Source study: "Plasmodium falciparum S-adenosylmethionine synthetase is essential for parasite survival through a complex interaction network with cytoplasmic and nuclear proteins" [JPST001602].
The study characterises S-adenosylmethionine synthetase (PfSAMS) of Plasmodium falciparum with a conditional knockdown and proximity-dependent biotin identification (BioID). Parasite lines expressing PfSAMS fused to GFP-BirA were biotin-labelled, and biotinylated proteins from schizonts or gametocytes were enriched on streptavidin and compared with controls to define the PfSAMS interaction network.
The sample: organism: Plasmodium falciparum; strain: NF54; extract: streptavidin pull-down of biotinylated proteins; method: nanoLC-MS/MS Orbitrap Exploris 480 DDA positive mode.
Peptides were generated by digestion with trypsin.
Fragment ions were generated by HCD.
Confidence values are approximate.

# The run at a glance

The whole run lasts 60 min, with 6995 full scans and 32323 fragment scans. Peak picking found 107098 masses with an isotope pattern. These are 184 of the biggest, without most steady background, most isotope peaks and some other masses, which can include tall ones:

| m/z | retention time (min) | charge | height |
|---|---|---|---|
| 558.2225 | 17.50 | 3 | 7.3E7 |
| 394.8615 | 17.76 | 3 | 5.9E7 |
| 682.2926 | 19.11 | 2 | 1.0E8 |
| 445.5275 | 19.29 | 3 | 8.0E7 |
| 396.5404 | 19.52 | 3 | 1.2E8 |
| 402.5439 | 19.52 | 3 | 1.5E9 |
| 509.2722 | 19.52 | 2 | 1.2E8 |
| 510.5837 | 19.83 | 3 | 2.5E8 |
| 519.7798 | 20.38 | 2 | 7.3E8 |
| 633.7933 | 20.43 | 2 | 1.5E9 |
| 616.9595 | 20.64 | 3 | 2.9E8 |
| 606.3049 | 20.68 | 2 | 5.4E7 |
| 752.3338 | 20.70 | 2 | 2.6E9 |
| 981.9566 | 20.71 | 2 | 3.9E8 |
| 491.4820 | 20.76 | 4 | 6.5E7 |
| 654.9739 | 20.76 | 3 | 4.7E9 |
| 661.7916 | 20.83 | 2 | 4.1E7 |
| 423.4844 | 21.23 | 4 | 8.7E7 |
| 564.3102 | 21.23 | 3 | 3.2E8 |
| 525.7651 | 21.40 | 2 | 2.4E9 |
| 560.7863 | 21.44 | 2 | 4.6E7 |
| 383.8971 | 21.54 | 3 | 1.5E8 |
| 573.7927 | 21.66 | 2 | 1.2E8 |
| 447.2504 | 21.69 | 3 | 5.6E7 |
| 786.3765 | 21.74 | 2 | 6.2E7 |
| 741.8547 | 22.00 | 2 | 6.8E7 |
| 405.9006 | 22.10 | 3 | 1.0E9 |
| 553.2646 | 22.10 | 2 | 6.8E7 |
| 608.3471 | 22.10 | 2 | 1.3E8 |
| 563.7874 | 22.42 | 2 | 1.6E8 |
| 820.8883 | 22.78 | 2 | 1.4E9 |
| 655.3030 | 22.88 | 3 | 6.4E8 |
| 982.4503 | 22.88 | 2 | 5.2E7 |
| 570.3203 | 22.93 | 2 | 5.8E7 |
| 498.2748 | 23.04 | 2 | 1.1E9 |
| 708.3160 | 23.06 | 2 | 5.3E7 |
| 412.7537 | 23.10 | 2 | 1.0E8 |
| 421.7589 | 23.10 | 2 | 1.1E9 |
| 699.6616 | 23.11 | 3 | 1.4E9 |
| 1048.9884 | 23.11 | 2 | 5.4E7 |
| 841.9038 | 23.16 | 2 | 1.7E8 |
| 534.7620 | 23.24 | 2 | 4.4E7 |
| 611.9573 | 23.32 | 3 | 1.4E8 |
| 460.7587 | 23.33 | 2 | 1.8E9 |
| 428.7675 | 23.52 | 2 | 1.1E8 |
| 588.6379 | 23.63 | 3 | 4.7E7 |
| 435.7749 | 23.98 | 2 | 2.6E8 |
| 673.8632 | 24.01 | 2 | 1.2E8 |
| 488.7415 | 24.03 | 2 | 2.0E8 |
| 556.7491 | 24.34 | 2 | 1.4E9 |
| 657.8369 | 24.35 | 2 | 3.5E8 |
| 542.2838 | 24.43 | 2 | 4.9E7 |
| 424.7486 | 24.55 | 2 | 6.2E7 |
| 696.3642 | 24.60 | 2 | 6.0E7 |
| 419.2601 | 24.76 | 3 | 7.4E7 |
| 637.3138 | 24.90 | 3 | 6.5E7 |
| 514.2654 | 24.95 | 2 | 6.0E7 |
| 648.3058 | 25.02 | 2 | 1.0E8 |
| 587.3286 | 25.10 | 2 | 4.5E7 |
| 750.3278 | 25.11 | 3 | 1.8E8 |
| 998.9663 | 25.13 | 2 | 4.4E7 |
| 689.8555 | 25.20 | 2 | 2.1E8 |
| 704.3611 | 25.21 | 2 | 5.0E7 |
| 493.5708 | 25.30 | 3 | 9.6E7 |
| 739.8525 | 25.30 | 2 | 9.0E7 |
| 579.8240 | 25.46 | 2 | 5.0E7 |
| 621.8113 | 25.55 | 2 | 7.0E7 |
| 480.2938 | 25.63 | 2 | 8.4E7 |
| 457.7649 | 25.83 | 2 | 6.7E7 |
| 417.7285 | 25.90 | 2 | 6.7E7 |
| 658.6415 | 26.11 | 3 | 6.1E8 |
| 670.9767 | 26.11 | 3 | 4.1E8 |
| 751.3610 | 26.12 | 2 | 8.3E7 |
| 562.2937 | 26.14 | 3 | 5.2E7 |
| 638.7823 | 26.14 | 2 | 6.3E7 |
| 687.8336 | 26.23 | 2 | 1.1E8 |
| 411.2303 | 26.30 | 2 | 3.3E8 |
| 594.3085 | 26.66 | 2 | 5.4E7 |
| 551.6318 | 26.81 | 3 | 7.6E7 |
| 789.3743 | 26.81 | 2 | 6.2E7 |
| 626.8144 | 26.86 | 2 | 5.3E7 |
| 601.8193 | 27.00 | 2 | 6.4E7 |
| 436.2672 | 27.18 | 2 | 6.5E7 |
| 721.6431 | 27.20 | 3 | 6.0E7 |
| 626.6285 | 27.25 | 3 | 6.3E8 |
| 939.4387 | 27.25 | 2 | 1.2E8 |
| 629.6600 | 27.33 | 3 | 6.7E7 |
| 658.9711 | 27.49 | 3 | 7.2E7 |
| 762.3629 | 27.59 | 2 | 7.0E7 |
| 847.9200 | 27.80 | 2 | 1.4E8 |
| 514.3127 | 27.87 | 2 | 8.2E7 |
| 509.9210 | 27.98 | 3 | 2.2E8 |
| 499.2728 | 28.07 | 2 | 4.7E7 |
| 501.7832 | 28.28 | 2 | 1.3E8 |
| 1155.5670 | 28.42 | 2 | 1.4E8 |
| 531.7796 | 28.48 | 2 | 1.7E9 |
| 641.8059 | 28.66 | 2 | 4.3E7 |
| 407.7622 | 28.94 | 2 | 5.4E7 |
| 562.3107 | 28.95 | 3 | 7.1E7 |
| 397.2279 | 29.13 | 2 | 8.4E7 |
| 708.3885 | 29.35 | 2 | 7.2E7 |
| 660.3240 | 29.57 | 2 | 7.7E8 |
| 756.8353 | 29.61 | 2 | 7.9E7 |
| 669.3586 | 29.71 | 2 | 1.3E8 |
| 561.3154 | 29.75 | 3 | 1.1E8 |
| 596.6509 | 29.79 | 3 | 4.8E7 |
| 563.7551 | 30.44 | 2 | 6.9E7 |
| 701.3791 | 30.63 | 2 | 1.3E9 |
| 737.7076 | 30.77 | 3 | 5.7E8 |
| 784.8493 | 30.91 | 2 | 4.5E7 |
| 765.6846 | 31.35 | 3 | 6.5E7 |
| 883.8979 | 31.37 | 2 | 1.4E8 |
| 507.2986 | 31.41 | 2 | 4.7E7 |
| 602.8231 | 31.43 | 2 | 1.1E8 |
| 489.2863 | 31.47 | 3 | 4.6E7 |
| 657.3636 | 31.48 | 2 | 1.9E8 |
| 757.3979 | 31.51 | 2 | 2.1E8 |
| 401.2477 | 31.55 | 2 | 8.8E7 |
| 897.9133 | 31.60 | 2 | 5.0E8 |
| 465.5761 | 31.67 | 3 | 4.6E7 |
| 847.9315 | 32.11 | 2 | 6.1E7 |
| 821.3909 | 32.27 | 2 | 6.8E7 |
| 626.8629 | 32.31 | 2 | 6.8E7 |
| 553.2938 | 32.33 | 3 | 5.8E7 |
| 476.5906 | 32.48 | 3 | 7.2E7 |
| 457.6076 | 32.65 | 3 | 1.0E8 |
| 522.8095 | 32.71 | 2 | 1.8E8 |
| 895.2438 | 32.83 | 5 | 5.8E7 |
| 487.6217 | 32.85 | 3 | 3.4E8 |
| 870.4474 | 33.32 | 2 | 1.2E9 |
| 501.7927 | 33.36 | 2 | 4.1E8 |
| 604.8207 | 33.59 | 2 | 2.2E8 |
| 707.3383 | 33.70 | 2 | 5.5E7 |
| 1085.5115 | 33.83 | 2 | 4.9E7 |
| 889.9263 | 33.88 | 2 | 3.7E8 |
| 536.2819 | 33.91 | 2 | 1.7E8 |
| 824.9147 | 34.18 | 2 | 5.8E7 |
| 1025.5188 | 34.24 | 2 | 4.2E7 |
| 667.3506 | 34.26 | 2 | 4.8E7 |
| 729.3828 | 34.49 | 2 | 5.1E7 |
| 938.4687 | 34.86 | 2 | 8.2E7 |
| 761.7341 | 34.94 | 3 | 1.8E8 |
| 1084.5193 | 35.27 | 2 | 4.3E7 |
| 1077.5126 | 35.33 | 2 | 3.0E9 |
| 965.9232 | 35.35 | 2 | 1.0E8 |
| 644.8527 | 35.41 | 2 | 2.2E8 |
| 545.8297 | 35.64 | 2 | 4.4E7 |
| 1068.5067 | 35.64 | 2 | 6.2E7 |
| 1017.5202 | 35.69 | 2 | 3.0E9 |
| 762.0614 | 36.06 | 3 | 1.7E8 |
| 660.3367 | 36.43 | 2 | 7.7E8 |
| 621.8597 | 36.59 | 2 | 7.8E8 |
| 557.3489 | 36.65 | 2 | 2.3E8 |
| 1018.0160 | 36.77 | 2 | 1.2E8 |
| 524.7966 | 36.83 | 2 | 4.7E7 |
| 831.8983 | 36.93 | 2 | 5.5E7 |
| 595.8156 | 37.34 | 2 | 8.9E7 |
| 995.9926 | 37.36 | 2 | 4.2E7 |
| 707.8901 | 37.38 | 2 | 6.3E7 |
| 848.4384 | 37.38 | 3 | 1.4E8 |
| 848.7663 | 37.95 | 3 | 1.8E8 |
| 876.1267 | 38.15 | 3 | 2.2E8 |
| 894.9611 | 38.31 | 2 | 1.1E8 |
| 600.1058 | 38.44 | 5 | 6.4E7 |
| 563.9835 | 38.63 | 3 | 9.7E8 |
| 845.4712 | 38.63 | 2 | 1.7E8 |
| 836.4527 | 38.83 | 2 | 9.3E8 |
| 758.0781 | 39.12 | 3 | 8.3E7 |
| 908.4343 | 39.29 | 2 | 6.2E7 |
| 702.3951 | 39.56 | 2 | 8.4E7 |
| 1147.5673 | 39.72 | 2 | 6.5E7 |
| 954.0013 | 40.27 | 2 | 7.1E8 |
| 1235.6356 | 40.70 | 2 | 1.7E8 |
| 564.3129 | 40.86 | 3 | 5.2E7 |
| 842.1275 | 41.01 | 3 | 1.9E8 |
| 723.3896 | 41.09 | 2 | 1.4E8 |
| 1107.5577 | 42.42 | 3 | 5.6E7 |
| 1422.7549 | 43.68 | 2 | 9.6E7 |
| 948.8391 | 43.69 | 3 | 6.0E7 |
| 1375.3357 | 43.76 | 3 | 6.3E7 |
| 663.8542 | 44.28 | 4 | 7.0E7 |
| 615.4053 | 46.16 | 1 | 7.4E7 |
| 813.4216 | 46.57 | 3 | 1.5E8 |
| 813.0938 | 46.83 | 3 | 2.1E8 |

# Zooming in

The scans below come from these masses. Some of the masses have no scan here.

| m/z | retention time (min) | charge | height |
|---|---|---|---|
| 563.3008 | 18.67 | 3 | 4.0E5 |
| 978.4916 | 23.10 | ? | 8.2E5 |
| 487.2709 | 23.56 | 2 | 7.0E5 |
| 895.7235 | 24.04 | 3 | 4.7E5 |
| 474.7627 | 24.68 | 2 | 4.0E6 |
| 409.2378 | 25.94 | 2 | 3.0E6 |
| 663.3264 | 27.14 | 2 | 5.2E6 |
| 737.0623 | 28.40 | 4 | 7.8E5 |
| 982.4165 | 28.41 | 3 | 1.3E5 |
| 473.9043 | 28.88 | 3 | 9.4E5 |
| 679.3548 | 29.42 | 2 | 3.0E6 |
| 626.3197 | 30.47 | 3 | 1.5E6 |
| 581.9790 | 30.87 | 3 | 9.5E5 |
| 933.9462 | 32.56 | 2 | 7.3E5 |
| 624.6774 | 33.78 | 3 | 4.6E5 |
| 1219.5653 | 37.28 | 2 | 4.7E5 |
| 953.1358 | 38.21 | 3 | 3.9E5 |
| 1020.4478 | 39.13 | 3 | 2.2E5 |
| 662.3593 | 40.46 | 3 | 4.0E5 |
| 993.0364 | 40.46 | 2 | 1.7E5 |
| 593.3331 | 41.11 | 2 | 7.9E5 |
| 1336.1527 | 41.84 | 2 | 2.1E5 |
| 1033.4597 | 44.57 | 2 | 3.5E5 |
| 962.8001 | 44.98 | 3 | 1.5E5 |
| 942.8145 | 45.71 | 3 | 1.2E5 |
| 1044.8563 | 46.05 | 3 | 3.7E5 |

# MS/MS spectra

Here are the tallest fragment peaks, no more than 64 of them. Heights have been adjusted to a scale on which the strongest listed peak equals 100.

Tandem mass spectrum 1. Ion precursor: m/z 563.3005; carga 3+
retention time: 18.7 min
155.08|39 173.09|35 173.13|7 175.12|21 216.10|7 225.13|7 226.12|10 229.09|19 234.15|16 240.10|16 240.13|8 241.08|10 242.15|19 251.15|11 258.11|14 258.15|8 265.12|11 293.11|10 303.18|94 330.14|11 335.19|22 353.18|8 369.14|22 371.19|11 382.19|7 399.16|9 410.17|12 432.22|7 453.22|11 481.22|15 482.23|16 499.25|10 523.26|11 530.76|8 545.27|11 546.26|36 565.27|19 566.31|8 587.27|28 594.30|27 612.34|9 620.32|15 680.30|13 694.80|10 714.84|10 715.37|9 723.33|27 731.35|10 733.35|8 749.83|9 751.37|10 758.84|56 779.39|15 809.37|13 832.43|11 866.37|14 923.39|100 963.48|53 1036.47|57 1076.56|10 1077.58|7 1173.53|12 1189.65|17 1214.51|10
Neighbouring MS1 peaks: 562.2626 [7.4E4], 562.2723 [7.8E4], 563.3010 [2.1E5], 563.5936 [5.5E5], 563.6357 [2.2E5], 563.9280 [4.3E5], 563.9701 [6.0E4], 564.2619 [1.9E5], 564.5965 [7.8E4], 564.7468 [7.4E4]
Interpretation: IQEQLISQQSEEKK
How sure: good
Ions assigned: 225.13 b_2-NH3, 242.15 b_2, 258.15 y_4-H2O^2+, 353.18 b_3-H2O, 371.19 b_3, 482.23 y_8^2+, 499.25 b_4, 612.34 b_5, 620.32 y_5, 715.37 y_12-NH3^2+, 731.35 y_6-NH3, 779.39 y_13-NH3^2+, 963.48 y_8, 1076.56 y_9, 1189.65 y_10

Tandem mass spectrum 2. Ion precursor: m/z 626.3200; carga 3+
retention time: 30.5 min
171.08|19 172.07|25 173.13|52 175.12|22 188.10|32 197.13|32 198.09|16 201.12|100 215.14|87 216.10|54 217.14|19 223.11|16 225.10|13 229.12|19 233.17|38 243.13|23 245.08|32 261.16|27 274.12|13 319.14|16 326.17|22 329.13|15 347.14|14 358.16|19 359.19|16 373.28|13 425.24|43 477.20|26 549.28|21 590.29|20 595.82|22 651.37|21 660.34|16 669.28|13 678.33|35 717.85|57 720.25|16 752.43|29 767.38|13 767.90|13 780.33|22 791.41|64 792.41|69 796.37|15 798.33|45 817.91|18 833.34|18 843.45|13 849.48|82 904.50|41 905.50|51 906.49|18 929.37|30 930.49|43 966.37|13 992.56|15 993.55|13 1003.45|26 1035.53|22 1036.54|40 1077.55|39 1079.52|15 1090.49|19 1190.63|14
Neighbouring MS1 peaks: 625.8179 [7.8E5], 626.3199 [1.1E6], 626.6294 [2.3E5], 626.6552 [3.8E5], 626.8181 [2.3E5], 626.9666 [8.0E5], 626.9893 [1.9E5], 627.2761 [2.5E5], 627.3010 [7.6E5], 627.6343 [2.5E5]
Interpretation: EITVDELFSSNRPNQK
How sure: firm
Ions assigned: 215.14 a_2, 243.13 b_2, 326.17 b_3-H2O, 358.16 DEL internal, 425.24 b_4-H2O, 595.82 y_10^2+, 660.34 y_11^2+, 717.85 y_12^2+, 767.38 y_13^2+, 817.91 y_14^2+, 843.45 y_7, 930.49 y_8, 1077.55 y_9, 1190.63 y_10
Probably mixed in: NTMILEIC(cam)TR, 2+, precursor 625.82. Ions: 175.12 y_1, 216.10 b_2, 347.14 b_3, 549.28 y_4, 678.33 y_5, 791.41 y_6, 904.50 y_7, 1035.53 y_8

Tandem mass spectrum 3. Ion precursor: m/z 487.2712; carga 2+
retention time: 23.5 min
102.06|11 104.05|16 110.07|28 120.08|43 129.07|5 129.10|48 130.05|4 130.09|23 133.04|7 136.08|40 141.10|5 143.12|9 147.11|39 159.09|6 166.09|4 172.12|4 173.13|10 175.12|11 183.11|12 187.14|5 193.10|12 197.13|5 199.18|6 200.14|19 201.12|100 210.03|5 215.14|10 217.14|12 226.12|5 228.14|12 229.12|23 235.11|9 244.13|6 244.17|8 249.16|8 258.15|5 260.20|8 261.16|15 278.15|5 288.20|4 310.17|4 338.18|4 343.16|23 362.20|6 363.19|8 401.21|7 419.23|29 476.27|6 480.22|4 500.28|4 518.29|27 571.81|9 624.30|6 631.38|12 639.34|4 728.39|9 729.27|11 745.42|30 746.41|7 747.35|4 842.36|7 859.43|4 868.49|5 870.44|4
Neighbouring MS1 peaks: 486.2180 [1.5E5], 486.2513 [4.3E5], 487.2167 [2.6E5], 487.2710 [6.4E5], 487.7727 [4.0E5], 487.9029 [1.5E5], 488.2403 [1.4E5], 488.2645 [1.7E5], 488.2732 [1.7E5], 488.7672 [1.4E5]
Interpretation: DLNLVGTNK
How sure: firm
Ions assigned: 129.10 y_1-H2O, 130.09 y_1-NH3, 147.11 y_1, 200.14 LN-CO internal, 201.12 a_2, 228.14 LN internal, 229.12 b_2, 244.13 y_2-NH3, 258.15 VGT internal, 261.16 y_2, 343.16 b_3, 362.20 y_3, 401.21 y_4-H2O, 419.23 y_4, 500.28 y_5-H2O, 518.29 y_5, 631.38 y_6, 728.39 y_7-NH3, 745.42 y_7

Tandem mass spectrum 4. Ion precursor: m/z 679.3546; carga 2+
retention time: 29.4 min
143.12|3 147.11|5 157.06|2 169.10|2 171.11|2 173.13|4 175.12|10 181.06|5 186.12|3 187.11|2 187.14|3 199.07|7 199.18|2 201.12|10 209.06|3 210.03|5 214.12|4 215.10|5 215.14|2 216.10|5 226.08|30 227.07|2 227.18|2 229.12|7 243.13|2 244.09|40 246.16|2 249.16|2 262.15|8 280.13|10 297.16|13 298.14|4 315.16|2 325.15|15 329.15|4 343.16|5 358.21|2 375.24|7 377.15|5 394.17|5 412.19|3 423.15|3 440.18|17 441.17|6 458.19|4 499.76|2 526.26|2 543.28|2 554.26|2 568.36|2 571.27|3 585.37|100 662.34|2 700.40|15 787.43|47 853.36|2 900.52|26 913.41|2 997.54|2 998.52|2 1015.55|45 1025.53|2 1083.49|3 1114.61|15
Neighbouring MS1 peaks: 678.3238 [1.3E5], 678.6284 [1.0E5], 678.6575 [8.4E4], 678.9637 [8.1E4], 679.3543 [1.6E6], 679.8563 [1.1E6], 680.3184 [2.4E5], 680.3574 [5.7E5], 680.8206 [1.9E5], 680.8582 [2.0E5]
Interpretation: ENVDLSDPILSR
How sure: firm
Ions assigned: 173.13 LS-CO internal, 175.12 y_1, 186.12 NV-CO internal, 187.11 VD-CO internal, 199.18 IL-CO internal, 201.12 LS internal, 214.12 NV internal, 215.10 VD internal, 216.10 a_2, 226.08 b_2-H2O, 227.07 b_2-NH3, 227.18 IL internal, 229.12 DL internal, 244.09 b_2, 262.15 y_2, 315.16 a_3, 325.15 b_3-H2O, 329.15 NVD internal, 343.16 b_3, 358.21 y_3-NH3, 375.24 y_3, 440.18 b_4-H2O, 441.17 b_4-NH3, 458.19 b_4, 499.76 y_9-NH3^2+, 543.28 a_5, 571.27 b_5, 585.37 y_5, 700.40 y_6, 787.43 y_7, 853.36 b_8-NH3, 900.52 y_8, 997.54 y_9-H2O, 998.52 y_9-NH3, 1015.55 y_9, 1114.61 y_10

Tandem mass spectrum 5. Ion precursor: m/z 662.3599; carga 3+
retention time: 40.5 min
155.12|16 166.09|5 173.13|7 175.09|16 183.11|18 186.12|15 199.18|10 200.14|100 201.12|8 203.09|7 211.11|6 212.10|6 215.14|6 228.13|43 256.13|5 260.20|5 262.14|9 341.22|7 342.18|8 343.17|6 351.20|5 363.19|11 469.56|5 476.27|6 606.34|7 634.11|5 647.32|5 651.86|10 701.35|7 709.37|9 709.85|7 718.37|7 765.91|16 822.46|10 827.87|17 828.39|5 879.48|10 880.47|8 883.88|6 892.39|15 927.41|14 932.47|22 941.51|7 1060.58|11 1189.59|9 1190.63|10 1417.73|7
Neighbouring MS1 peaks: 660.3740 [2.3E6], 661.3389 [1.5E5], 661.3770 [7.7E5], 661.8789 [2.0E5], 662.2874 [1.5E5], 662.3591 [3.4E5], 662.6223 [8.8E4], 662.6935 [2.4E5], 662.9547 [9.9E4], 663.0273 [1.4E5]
Interpretation: NLNIIDLEKDVQNLTDK
How sure: firm
Ions assigned: 200.14 a_2, 211.11 b_2-NH3, 215.14 LT internal, 228.13 b_2, 262.14 y_2, 342.18 b_3, 363.19 y_3, 476.27 y_4, 651.86 y_11^2+, 701.35 y_6-NH3, 709.37 y_12^2+, 718.37 y_6, 765.91 y_13^2+, 822.46 y_14^2+, 879.48 y_15^2+, 932.47 y_8, 1060.58 y_9, 1189.59 y_10, 1417.73 y_12

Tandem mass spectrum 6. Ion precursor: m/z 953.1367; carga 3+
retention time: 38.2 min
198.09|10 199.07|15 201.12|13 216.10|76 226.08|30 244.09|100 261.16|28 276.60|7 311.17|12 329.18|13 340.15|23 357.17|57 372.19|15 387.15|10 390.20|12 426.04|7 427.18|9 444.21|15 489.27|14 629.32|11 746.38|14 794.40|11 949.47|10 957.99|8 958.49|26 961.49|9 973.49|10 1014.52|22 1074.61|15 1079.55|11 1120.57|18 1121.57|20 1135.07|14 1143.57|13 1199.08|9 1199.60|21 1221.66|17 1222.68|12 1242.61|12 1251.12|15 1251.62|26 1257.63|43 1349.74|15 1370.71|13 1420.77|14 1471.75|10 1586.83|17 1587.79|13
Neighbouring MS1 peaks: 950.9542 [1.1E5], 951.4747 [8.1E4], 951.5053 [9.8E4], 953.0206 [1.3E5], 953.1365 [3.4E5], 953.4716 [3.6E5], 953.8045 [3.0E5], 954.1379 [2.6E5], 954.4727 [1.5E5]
Interpretation: NELSQEEINTLDTIHFNLEQVENK
How sure: firm
Ions assigned: 201.12 LS internal, 216.10 a_2, 226.08 b_2-H2O, 244.09 b_2, 261.16 y_2, 329.18 a_3, 340.15 b_3-NH3, 357.17 b_3, 372.19 y_3-H2O, 387.15 QEE internal, 390.20 y_3, 427.18 b_4-NH3, 444.21 b_4, 489.27 y_4, 629.32 y_10^2+, 746.38 y_6, 949.47 y_16-NH3^2+, 957.99 y_16^2+, 973.49 y_8, 1014.52 y_17^2+, 1120.57 y_9, 1121.57 y_9 isotope, 1135.07 y_19-NH3^2+, 1143.57 y_19^2+, 1199.08 y_20-NH3^2+, 1242.61 y_21-NH3^2+, 1251.12 y_21^2+, 1251.62 y_21^2+ isotope, 1257.63 y_10, 1370.71 y_11, 1471.75 y_12

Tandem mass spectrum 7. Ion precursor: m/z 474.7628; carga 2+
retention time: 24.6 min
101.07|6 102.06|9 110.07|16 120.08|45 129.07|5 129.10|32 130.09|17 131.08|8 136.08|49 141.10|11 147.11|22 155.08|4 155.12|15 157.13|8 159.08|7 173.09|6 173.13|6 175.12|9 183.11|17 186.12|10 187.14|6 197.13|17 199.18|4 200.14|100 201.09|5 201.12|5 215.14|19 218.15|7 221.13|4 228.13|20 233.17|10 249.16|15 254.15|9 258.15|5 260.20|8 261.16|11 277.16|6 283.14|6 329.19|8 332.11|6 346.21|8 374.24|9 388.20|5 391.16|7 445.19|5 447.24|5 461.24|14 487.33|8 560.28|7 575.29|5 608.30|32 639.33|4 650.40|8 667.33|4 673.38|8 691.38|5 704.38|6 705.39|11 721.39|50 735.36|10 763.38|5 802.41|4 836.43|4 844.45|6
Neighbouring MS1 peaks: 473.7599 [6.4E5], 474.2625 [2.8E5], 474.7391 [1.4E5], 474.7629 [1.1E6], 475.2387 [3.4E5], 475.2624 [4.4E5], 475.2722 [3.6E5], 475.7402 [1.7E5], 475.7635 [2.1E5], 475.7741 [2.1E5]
Interpretation: NIIFDQAK
How sure: firm
Ions assigned: 101.07 immonium Q, 120.08 immonium F, 129.10 y_1-H2O, 130.09 y_1-NH3, 147.11 y_1, 200.14 a_2, 201.12 y_2-NH3, 218.15 y_2, 228.13 b_2, 233.17 IF-CO internal, 261.16 IF internal, 329.19 y_3-NH3, 391.16 FDQ internal, 461.24 y_4, 608.30 y_5, 721.39 y_6, 802.41 b_7

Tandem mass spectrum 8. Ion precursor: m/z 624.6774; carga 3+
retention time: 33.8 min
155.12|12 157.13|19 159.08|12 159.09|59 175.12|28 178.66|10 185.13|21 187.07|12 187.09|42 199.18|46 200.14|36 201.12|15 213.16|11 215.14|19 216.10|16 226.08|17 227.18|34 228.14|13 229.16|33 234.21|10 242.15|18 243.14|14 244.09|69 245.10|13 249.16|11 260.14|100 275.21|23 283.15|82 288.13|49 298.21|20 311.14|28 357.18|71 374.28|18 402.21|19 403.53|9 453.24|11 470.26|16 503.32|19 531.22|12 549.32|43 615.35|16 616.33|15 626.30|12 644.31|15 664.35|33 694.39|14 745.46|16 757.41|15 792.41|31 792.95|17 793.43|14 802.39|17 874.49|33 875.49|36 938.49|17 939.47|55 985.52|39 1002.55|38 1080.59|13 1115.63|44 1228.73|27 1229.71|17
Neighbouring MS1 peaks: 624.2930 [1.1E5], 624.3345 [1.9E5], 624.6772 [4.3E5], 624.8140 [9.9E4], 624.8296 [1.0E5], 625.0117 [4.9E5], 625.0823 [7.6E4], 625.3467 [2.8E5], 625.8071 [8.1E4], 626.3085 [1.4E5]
Interpretation: TWNELLLQEEIEVKK
How sure: firm
Ions assigned: 159.09 immonium W, 260.14 a_2, 275.21 y_2, 288.13 b_2, 357.18 NEL internal, 374.28 y_3, 503.32 y_4, 531.22 b_4, 549.32 y_9-H2O^2+, 626.30 b_5-H2O, 644.31 b_5, 745.46 y_6, 757.41 b_6, 792.95 y_13^2+, 874.49 y_7, 875.49 y_7 isotope, 985.52 y_8-NH3, 1002.55 y_8, 1115.63 y_9, 1228.73 y_10

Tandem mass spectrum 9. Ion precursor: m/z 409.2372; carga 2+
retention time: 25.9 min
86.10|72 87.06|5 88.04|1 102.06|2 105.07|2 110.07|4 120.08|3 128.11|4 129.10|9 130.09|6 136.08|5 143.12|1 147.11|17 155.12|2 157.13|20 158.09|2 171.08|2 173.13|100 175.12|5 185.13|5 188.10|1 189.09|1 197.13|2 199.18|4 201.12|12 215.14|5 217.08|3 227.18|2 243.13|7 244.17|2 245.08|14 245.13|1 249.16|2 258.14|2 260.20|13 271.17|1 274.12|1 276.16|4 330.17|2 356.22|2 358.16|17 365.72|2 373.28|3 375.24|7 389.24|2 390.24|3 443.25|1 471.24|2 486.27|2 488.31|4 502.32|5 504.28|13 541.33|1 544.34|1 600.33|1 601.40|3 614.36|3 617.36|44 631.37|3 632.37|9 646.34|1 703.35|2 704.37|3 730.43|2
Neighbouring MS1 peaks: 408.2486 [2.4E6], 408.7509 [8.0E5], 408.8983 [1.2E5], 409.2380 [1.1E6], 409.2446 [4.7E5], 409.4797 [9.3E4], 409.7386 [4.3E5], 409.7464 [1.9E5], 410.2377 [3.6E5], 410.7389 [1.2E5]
Interpretation: SIDELIK
How sure: firm
Ions assigned: 86.10 immonium L/I, 88.04 immonium D, 102.06 immonium E, 129.10 y_1-H2O, 130.09 y_1-NH3, 147.11 y_1, 173.13 a_2, 199.18 LI-CO internal, 201.12 b_2, 215.14 EL-CO internal, 217.08 DE-CO internal, 227.18 LI internal, 243.13 EL internal, 245.08 DE internal, 260.20 y_2, 356.22 ELI internal, 358.16 IDE internal, 365.72 y_6^2+, 373.28 y_3, 471.24 IDEL internal, 502.32 y_4, 617.36 y_5, 730.43 y_6

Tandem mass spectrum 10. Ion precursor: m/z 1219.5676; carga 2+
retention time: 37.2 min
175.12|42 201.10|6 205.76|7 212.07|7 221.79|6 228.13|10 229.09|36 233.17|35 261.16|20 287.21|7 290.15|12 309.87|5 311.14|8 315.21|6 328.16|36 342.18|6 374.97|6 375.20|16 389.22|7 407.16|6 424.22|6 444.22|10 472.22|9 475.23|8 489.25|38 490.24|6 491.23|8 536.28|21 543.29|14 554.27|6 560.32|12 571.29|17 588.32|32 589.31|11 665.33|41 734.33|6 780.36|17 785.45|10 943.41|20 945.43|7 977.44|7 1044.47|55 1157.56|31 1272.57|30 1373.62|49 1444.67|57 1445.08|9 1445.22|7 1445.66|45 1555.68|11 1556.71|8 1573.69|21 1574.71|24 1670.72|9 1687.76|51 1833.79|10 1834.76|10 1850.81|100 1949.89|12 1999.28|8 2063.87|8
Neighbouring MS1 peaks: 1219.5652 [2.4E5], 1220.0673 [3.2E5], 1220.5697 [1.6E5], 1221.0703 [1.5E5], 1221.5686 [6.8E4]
Interpretation: FINNVYNEATDITYDEFVDR
How sure: firm
Ions assigned: 175.12 y_1, 201.10 NN-CO internal, 228.13 IN internal, 229.09 NN internal, 233.17 a_2, 261.16 b_2, 290.15 y_2, 328.16 NNV internal, 342.18 INN internal, 375.20 b_3, 389.22 y_3, 407.16 YNE internal, 472.22 b_4-NH3, 489.25 b_4, 536.28 y_4, 560.32 a_5, 571.29 b_5-NH3, 588.32 b_5, 665.33 y_5, 780.36 y_6, 943.41 y_7, 977.44 b_8-NH3, 1044.47 y_8, 1157.56 y_9, 1272.57 y_10, 1373.62 y_11, 1444.67 y_12, 1555.68 y_13-H2O, 1573.69 y_13, 1670.72 y_14-NH3, 1687.76 y_14, 1833.79 y_15-NH3, 1850.81 y_15, 1949.89 y_16

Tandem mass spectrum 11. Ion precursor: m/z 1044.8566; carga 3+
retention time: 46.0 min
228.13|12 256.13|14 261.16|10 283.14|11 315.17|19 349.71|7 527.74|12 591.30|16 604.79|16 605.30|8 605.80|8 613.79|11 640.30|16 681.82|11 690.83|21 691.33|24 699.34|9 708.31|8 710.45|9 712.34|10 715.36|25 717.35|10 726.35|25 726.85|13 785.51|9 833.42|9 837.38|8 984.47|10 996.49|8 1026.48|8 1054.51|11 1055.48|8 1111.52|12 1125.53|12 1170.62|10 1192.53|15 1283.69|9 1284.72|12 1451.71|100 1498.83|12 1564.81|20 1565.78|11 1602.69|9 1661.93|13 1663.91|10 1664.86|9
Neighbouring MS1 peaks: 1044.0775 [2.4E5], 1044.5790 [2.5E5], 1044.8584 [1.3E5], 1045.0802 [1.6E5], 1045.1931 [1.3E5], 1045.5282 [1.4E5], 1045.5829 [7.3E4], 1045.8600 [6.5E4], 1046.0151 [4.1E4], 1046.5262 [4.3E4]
Interpretation: ENYKDYIQATATAVLPMLNYELSDEIK
How sure: good
Ions assigned: 228.13 LN internal, 527.74 b_8^2+, 591.30 y_5, 604.79 b_10-H2O^2+, 613.79 b_10^2+, 640.30 b_11-H2O^2+, 690.83 b_12-H2O^2+, 691.33 b_12-H2O^2+ isotope, 717.35 y_12-H2O^2+, 726.35 y_12^2+, 726.85 b_13-NH3^2+, 833.42 y_7, 996.49 y_8, 1125.53 b_9, 1451.71 y_12, 1564.81 y_13

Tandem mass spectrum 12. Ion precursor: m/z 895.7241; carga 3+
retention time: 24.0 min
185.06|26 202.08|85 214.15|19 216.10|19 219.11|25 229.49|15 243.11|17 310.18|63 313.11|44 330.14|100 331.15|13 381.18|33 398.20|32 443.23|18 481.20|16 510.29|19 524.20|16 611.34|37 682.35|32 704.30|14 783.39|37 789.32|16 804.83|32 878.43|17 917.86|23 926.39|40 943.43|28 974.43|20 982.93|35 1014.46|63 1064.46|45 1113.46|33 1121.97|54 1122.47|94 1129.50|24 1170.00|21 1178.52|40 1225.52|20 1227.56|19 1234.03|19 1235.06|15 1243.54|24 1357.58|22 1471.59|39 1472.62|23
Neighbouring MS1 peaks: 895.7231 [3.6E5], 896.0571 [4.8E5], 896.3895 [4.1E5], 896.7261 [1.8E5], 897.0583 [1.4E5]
Interpretation: SNQLDYINEHNNNDAC(cam)GDTSLYK
How sure: firm
Ions assigned: 185.06 b_2-NH3, 202.08 b_2, 243.11 NQ internal, 310.18 y_2, 313.11 b_3-NH3, 330.14 b_3, 443.23 b_4, 510.29 y_4, 611.34 y_5, 704.30 b_6-NH3, 783.39 y_7, 804.83 y_14^2+, 917.86 y_16-NH3^2+, 926.39 y_16^2+, 943.43 y_8, 974.43 y_17-NH3^2+, 982.93 y_17^2+, 1014.46 y_9, 1064.46 y_18^2+, 1113.46 y_19-NH3^2+, 1121.97 y_19^2+, 1122.47 y_19^2+ isotope, 1129.50 y_10, 1170.00 y_20-NH3^2+, 1178.52 y_20^2+, 1225.52 y_11-H2O, 1234.03 y_21-NH3^2+, 1243.54 y_11, 1357.58 y_12, 1471.59 y_13

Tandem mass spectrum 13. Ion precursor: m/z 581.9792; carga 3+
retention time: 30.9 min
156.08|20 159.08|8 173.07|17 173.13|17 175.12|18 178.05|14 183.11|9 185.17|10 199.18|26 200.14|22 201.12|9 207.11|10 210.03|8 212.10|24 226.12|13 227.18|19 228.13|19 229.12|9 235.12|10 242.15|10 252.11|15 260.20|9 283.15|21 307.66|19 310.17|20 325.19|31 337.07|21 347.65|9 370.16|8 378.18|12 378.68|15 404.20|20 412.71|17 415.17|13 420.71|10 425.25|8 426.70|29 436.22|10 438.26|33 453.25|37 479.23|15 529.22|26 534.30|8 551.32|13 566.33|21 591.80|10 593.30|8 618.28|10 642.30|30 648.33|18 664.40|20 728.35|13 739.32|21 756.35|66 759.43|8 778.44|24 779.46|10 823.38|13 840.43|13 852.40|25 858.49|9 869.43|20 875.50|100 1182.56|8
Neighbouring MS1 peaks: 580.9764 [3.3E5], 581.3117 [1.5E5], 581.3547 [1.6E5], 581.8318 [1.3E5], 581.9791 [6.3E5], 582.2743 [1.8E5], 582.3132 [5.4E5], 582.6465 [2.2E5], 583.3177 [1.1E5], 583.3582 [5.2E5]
Interpretation: YNHNLNIPNLQIYK
How sure: firm
Ions assigned: 200.14 NL-CO internal, 212.10 PN internal, 228.13 NL internal, 242.15 LQ internal, 252.11 NH internal, 310.17 y_2, 325.19 NIP internal, 370.16 b_6-NH3^2+, 378.68 b_6^2+, 415.17 b_3, 426.70 b_7-NH3^2+, 438.26 y_7^2+, 453.25 PNLQ internal, 529.22 b_4, 551.32 y_4, 566.33 PNLQI internal, 642.30 b_5, 664.40 y_5, 728.35 a_6, 739.32 b_6-NH3, 756.35 b_6, 778.44 y_6, 852.40 b_7-NH3, 869.43 b_7, 875.50 y_7

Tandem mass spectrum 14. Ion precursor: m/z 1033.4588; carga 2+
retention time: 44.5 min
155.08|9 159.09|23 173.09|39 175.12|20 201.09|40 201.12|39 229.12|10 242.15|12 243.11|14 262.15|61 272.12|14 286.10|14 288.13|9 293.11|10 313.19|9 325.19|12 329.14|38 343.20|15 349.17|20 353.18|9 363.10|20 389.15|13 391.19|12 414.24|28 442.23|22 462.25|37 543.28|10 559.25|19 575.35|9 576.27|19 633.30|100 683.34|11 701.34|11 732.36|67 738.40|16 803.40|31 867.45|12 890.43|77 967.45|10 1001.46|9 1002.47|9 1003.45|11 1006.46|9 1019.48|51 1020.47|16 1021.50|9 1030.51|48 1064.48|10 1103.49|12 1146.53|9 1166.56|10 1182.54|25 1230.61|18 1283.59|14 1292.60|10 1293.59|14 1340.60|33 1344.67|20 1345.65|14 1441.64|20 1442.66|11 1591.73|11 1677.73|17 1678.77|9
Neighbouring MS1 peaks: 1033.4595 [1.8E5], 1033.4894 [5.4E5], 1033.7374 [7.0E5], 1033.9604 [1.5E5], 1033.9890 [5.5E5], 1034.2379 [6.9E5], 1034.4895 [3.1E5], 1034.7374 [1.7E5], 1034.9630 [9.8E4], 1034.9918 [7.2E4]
Interpretation: DIC(cam)SDMNSIYEYILSDK
How sure: firm
Ions assigned: 201.12 a_2, 229.12 b_2, 349.17 y_3, 389.15 b_3, 575.35 y_5, 738.40 y_6, 867.45 y_7, 1030.51 y_8, 1230.61 y_10, 1344.67 y_11, 1677.73 y_14

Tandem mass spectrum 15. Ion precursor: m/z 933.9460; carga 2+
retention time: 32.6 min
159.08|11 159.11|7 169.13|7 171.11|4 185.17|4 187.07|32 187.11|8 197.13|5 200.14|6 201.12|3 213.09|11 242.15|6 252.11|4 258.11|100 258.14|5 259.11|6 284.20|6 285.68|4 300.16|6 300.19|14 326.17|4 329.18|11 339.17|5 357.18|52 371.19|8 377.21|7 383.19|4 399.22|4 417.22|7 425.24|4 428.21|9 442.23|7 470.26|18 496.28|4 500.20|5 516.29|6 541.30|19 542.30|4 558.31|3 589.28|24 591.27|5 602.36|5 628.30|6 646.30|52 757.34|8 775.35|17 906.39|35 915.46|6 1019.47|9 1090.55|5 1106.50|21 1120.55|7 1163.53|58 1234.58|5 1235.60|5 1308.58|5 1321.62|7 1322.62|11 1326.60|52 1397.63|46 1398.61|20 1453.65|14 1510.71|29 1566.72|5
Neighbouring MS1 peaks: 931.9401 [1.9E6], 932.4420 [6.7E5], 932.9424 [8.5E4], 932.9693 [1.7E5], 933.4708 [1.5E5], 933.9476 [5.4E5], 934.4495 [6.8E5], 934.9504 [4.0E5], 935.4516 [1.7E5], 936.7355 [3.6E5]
Interpretation: DAAVLAYGSIMEGPDTEK
How sure: firm
Ions assigned: 159.08 a_2, 171.11 AV internal, 187.07 b_2, 201.12 SI internal, 213.09 PD internal, 242.15 AAV internal, 258.11 b_3, 258.14 y_2-H2O, 284.20 AVL internal, 329.18 a_4, 339.17 b_4-H2O, 357.18 b_4, 377.21 y_3, 470.26 b_5, 589.28 y_5, 628.30 y_6-H2O, 646.30 y_6, 757.34 y_7-H2O, 775.35 y_7, 906.39 y_8, 1019.47 y_9, 1106.50 y_10, 1163.53 y_11, 1308.58 y_12-H2O, 1326.60 y_12, 1397.63 y_13, 1510.71 y_14

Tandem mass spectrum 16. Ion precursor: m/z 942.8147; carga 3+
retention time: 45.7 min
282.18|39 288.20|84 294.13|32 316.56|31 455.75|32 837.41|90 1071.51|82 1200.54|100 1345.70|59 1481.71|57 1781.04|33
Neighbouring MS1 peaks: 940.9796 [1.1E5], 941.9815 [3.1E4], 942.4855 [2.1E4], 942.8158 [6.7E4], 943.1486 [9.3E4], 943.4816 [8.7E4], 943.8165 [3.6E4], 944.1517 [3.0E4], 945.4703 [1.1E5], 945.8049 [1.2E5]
Interpretation: VGTPLYMVHAYIPAIESFGFETDLR
How sure: tentative
Ions assigned: 282.18 IPA internal, 288.20 y_2, 837.41 y_7, 1071.51 y_9, 1200.54 y_10, 1345.70 b_12, 1481.71 y_13

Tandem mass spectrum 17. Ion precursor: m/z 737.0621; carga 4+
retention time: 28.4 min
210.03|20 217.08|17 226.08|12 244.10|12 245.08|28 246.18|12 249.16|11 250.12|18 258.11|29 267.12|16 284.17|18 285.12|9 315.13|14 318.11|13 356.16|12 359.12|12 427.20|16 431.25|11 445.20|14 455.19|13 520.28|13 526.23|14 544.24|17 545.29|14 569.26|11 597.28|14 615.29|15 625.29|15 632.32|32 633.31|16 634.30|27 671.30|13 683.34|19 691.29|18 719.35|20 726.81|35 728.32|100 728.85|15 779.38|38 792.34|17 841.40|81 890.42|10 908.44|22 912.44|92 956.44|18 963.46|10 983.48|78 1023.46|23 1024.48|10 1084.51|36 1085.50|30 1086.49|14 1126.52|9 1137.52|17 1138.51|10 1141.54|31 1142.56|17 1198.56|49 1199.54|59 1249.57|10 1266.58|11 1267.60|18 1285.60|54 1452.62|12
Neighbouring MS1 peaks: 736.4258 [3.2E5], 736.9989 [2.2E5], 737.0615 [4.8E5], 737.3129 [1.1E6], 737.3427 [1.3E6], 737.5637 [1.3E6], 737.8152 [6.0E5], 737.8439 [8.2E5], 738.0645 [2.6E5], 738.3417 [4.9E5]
Interpretation: KYDLYGTDENYMADENDEFSNFHK
How sure: firm
Ions assigned: 284.17 y_2, 318.11 MAD internal, 359.12 DEN internal, 431.25 y_3, 520.28 b_4, 545.29 y_4, 569.26 y_9^2+, 615.29 y_5-NH3, 632.32 y_5, 683.34 b_5, 691.29 y_11^2+, 726.81 y_12^2+, 779.38 y_6, 792.34 y_13^2+, 841.40 b_7, 890.42 y_7-H2O, 908.44 y_7, 956.44 b_8, 1023.46 y_8, 1085.50 b_9, 1137.52 y_9, 1199.54 b_10, 1452.62 y_12

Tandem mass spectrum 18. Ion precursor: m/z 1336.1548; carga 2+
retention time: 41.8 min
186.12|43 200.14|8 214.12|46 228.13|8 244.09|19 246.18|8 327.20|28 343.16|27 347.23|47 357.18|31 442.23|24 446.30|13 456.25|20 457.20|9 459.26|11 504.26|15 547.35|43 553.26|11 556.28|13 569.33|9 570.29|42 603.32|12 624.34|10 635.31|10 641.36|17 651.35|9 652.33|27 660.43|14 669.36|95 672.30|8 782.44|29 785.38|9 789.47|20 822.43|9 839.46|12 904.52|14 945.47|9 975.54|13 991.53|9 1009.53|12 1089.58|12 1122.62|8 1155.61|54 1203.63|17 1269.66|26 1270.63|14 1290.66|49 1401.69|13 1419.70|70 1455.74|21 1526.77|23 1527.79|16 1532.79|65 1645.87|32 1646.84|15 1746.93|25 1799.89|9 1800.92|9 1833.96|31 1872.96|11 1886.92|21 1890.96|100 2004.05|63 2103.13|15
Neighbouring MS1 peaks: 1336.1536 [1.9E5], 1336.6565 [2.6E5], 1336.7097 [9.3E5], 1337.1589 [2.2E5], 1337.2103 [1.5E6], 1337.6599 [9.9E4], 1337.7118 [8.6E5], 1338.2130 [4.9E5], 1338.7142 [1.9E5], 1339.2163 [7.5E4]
Interpretation: NIDTNNISC(cam)LAWNPINDIVASGNR
How sure: firm
Ions assigned: 200.14 a_2, 228.13 b_2, 343.16 b_3, 504.26 y_5, 603.32 y_6, 672.30 b_6, 785.38 b_7, 945.47 y_9, 1155.61 y_11, 1269.66 y_12, 1455.74 y_13, 1526.77 y_14, 1799.89 y_16, 1886.92 y_17
Probably mixed in: NVIDQVIGSTLIESNNADEITVTVK, 2+, precursor 1336.71. Ions: 214.12 b_2, 246.18 y_2, 327.20 b_3, 347.23 y_3, 442.23 b_4, 446.30 y_4, 547.35 y_5, 570.29 b_5, 660.43 y_6, 669.36 b_6, 782.44 b_7, 789.47 y_7, 839.46 b_8, 975.54 y_9, 1089.58 y_10, 1290.66 y_12, 1419.70 y_13, 1532.79 y_14, 1645.87 y_15, 1890.96 y_18, 2004.05 y_19, 2103.13 y_20

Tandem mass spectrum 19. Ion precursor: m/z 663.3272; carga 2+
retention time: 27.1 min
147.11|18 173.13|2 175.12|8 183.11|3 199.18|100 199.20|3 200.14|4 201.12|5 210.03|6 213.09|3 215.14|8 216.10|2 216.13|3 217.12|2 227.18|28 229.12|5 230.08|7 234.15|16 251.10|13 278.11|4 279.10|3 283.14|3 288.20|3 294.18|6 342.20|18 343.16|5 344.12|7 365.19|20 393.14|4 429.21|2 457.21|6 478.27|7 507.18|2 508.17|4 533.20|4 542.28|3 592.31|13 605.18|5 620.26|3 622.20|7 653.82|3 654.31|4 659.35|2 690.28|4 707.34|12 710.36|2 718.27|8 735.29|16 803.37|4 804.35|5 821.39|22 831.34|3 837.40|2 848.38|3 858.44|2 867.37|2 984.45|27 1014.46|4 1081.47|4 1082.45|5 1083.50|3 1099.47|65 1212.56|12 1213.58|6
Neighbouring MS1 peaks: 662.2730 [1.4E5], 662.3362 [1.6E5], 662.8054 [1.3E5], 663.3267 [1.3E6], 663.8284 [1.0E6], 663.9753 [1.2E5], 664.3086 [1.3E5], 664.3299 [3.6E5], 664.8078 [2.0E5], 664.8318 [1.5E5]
Interpretation: LLDYNDNIMSK
How sure: firm
Ions assigned: 147.11 y_1, 199.18 a_2, 201.12 LD-CO internal, 216.13 y_2-H2O, 217.12 y_2-NH3, 227.18 b_2, 229.12 LD internal, 230.08 ND internal, 234.15 y_2, 278.11 YN internal, 342.20 b_3, 343.16 DNI internal, 344.12 NDN internal, 365.19 y_3, 393.14 DYN internal, 457.21 NDNI internal, 478.27 y_4, 507.18 YNDN internal, 508.17 DYND internal, 592.31 y_5, 707.34 y_6, 803.37 y_7-H2O, 804.35 y_7-NH3, 821.39 y_7, 848.38 b_7, 984.45 y_8, 1081.47 y_9-H2O, 1082.45 y_9-NH3, 1099.47 y_9, 1212.56 y_10

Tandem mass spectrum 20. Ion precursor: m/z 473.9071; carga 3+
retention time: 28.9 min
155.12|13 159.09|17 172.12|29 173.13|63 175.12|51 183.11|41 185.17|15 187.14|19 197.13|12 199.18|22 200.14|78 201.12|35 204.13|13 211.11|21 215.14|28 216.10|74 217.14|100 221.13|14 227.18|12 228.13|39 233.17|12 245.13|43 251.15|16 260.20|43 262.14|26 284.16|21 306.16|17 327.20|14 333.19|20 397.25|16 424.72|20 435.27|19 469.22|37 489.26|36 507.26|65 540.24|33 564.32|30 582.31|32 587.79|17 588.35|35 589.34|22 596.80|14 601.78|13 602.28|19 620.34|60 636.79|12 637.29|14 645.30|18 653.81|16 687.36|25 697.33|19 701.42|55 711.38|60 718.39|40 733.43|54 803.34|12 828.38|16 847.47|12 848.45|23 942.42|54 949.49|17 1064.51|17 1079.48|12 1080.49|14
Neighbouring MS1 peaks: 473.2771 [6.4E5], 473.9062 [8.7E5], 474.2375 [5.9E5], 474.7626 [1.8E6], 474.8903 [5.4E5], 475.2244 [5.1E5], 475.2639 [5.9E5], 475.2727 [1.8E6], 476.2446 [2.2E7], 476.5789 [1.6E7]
Interpretation: LNQDTHFELFR
How sure: firm
Ions assigned: 175.12 y_1, 200.14 a_2, 211.11 b_2-NH3, 228.13 b_2, 424.72 y_6^2+, 435.27 y_3, 564.32 y_4, 587.79 y_9-H2O^2+, 596.80 y_9^2+, 645.30 y_10-NH3^2+, 653.81 y_10^2+, 711.38 y_5, 848.45 y_6, 949.49 y_7, 1064.51 y_8

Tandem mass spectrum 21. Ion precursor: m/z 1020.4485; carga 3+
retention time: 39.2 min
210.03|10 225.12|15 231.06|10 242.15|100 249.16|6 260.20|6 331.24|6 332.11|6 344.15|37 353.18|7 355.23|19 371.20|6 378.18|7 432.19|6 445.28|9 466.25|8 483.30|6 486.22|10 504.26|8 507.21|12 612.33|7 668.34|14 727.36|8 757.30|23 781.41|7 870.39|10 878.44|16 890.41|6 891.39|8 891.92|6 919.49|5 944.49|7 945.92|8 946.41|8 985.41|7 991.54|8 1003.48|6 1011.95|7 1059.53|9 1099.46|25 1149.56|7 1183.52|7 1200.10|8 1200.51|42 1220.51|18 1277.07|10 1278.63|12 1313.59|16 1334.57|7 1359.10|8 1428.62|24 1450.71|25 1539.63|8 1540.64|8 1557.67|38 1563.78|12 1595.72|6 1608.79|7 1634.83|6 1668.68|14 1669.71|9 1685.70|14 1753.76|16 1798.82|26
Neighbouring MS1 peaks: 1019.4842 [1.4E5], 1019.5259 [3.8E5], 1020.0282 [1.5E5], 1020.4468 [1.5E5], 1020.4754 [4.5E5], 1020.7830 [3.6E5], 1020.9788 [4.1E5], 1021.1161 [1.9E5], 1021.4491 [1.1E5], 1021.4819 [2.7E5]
Interpretation: DDLYIGFVDMHGTNFC(cam)DDYITTGYAR
How sure: good
Ions assigned: 231.06 b_2, 344.15 b_3, 507.21 b_4, 668.34 y_6, 781.41 y_7, 944.49 y_8, 945.92 y_16^2+, 1059.53 y_9, 1220.51 y_21^2+, 1277.07 y_22^2+, 1334.57 y_11, 1753.76 y_15
Probably mixed in: GYNAALGDTWIFNINTNR, 2+, precursor 1020.51. Ions: 504.26 y_4, 991.54 y_8, 1450.71 y_12, 1634.83 y_14

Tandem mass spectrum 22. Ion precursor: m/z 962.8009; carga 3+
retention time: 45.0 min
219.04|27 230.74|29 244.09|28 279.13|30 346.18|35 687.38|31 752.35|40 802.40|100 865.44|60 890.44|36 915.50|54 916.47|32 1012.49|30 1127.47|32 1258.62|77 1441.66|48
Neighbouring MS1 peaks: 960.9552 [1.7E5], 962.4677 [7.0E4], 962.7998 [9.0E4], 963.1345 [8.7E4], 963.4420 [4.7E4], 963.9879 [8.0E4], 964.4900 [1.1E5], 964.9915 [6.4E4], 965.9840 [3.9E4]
Interpretation: IHNC(cam)NLLFNEDASVDDLIDVIEGNR picked at isotope +1
How sure: good
Ions assigned: 244.09 NE internal, 346.18 y_3, 687.38 y_6, 752.35 b_6, 802.40 y_7, 865.44 b_7, 915.50 y_8, 1012.49 b_8, 1258.62 y_11, 1441.66 b_12

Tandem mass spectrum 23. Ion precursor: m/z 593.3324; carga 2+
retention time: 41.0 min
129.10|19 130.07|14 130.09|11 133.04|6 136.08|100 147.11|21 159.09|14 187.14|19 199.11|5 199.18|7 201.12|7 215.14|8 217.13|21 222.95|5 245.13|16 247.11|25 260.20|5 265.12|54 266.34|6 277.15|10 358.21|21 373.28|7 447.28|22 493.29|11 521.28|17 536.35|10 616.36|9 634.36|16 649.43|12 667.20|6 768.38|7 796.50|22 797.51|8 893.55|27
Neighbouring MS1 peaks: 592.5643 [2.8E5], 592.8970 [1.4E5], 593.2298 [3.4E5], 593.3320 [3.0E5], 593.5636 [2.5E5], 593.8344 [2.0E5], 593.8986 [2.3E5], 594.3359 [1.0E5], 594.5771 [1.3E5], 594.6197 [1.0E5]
Interpretation: EYPFLYILK
How sure: firm
Ions assigned: 129.10 y_1-H2O, 130.09 y_1-NH3, 136.08 immonium Y, 147.11 y_1, 217.13 PF-CO internal, 245.13 PF internal, 260.20 y_2, 265.12 a_2, 277.15 LY internal, 358.21 PFL internal, 373.28 y_3, 447.28 y_7^2+, 521.28 YPFL internal, 536.35 y_4, 634.36 PFLYI internal, 649.43 y_5, 796.50 y_6, 893.55 y_7

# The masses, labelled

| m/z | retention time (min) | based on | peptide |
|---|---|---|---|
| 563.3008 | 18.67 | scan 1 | IQEQLISQQSEEKK |
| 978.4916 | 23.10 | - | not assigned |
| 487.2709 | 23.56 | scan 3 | DLNLVGTNK |
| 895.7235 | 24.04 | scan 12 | SNQLDYINEHNNNDAC(cam)GDTSLYK |
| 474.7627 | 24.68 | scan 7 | NIIFDQAK |
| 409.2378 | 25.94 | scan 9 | SIDELIK |
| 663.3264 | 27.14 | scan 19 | LLDYNDNIMSK |
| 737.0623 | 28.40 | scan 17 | KYDLYGTDENYMADENDEFSNFHK |
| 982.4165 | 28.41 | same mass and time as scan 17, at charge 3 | KYDLYGTDENYMADENDEFSNFHK |
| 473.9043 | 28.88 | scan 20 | LNQDTHFELFR |
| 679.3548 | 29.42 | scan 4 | ENVDLSDPILSR |
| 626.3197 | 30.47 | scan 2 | EITVDELFSSNRPNQK |
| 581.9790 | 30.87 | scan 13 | YNHNLNIPNLQIYK |
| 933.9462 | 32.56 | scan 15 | DAAVLAYGSIMEGPDTEK |
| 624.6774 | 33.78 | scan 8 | TWNELLLQEEIEVKK |
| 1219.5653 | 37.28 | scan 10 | FINNVYNEATDITYDEFVDR |
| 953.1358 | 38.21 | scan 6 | NELSQEEINTLDTIHFNLEQVENK |
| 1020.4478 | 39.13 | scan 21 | DDLYIGFVDMHGTNFC(cam)DDYITTGYAR |
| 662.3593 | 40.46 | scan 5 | NLNIIDLEKDVQNLTDK |
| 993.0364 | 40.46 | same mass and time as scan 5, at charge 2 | NLNIIDLEKDVQNLTDK |
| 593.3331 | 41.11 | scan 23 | EYPFLYILK |
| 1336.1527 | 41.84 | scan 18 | NIDTNNISC(cam)LAWNPINDIVASGNR |
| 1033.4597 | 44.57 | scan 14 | DIC(cam)SDMNSIYEYILSDK |
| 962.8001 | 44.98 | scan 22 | IHNC(cam)NLLFNEDASVDDLIDVIEGNR picked at isotope +1 |
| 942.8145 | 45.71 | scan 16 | VGTPLYMVHAYIPAIESFGFETDLR (uncertain) |
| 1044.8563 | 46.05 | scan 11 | ENYKDYIQATATAVLPMLNYELSDEIK |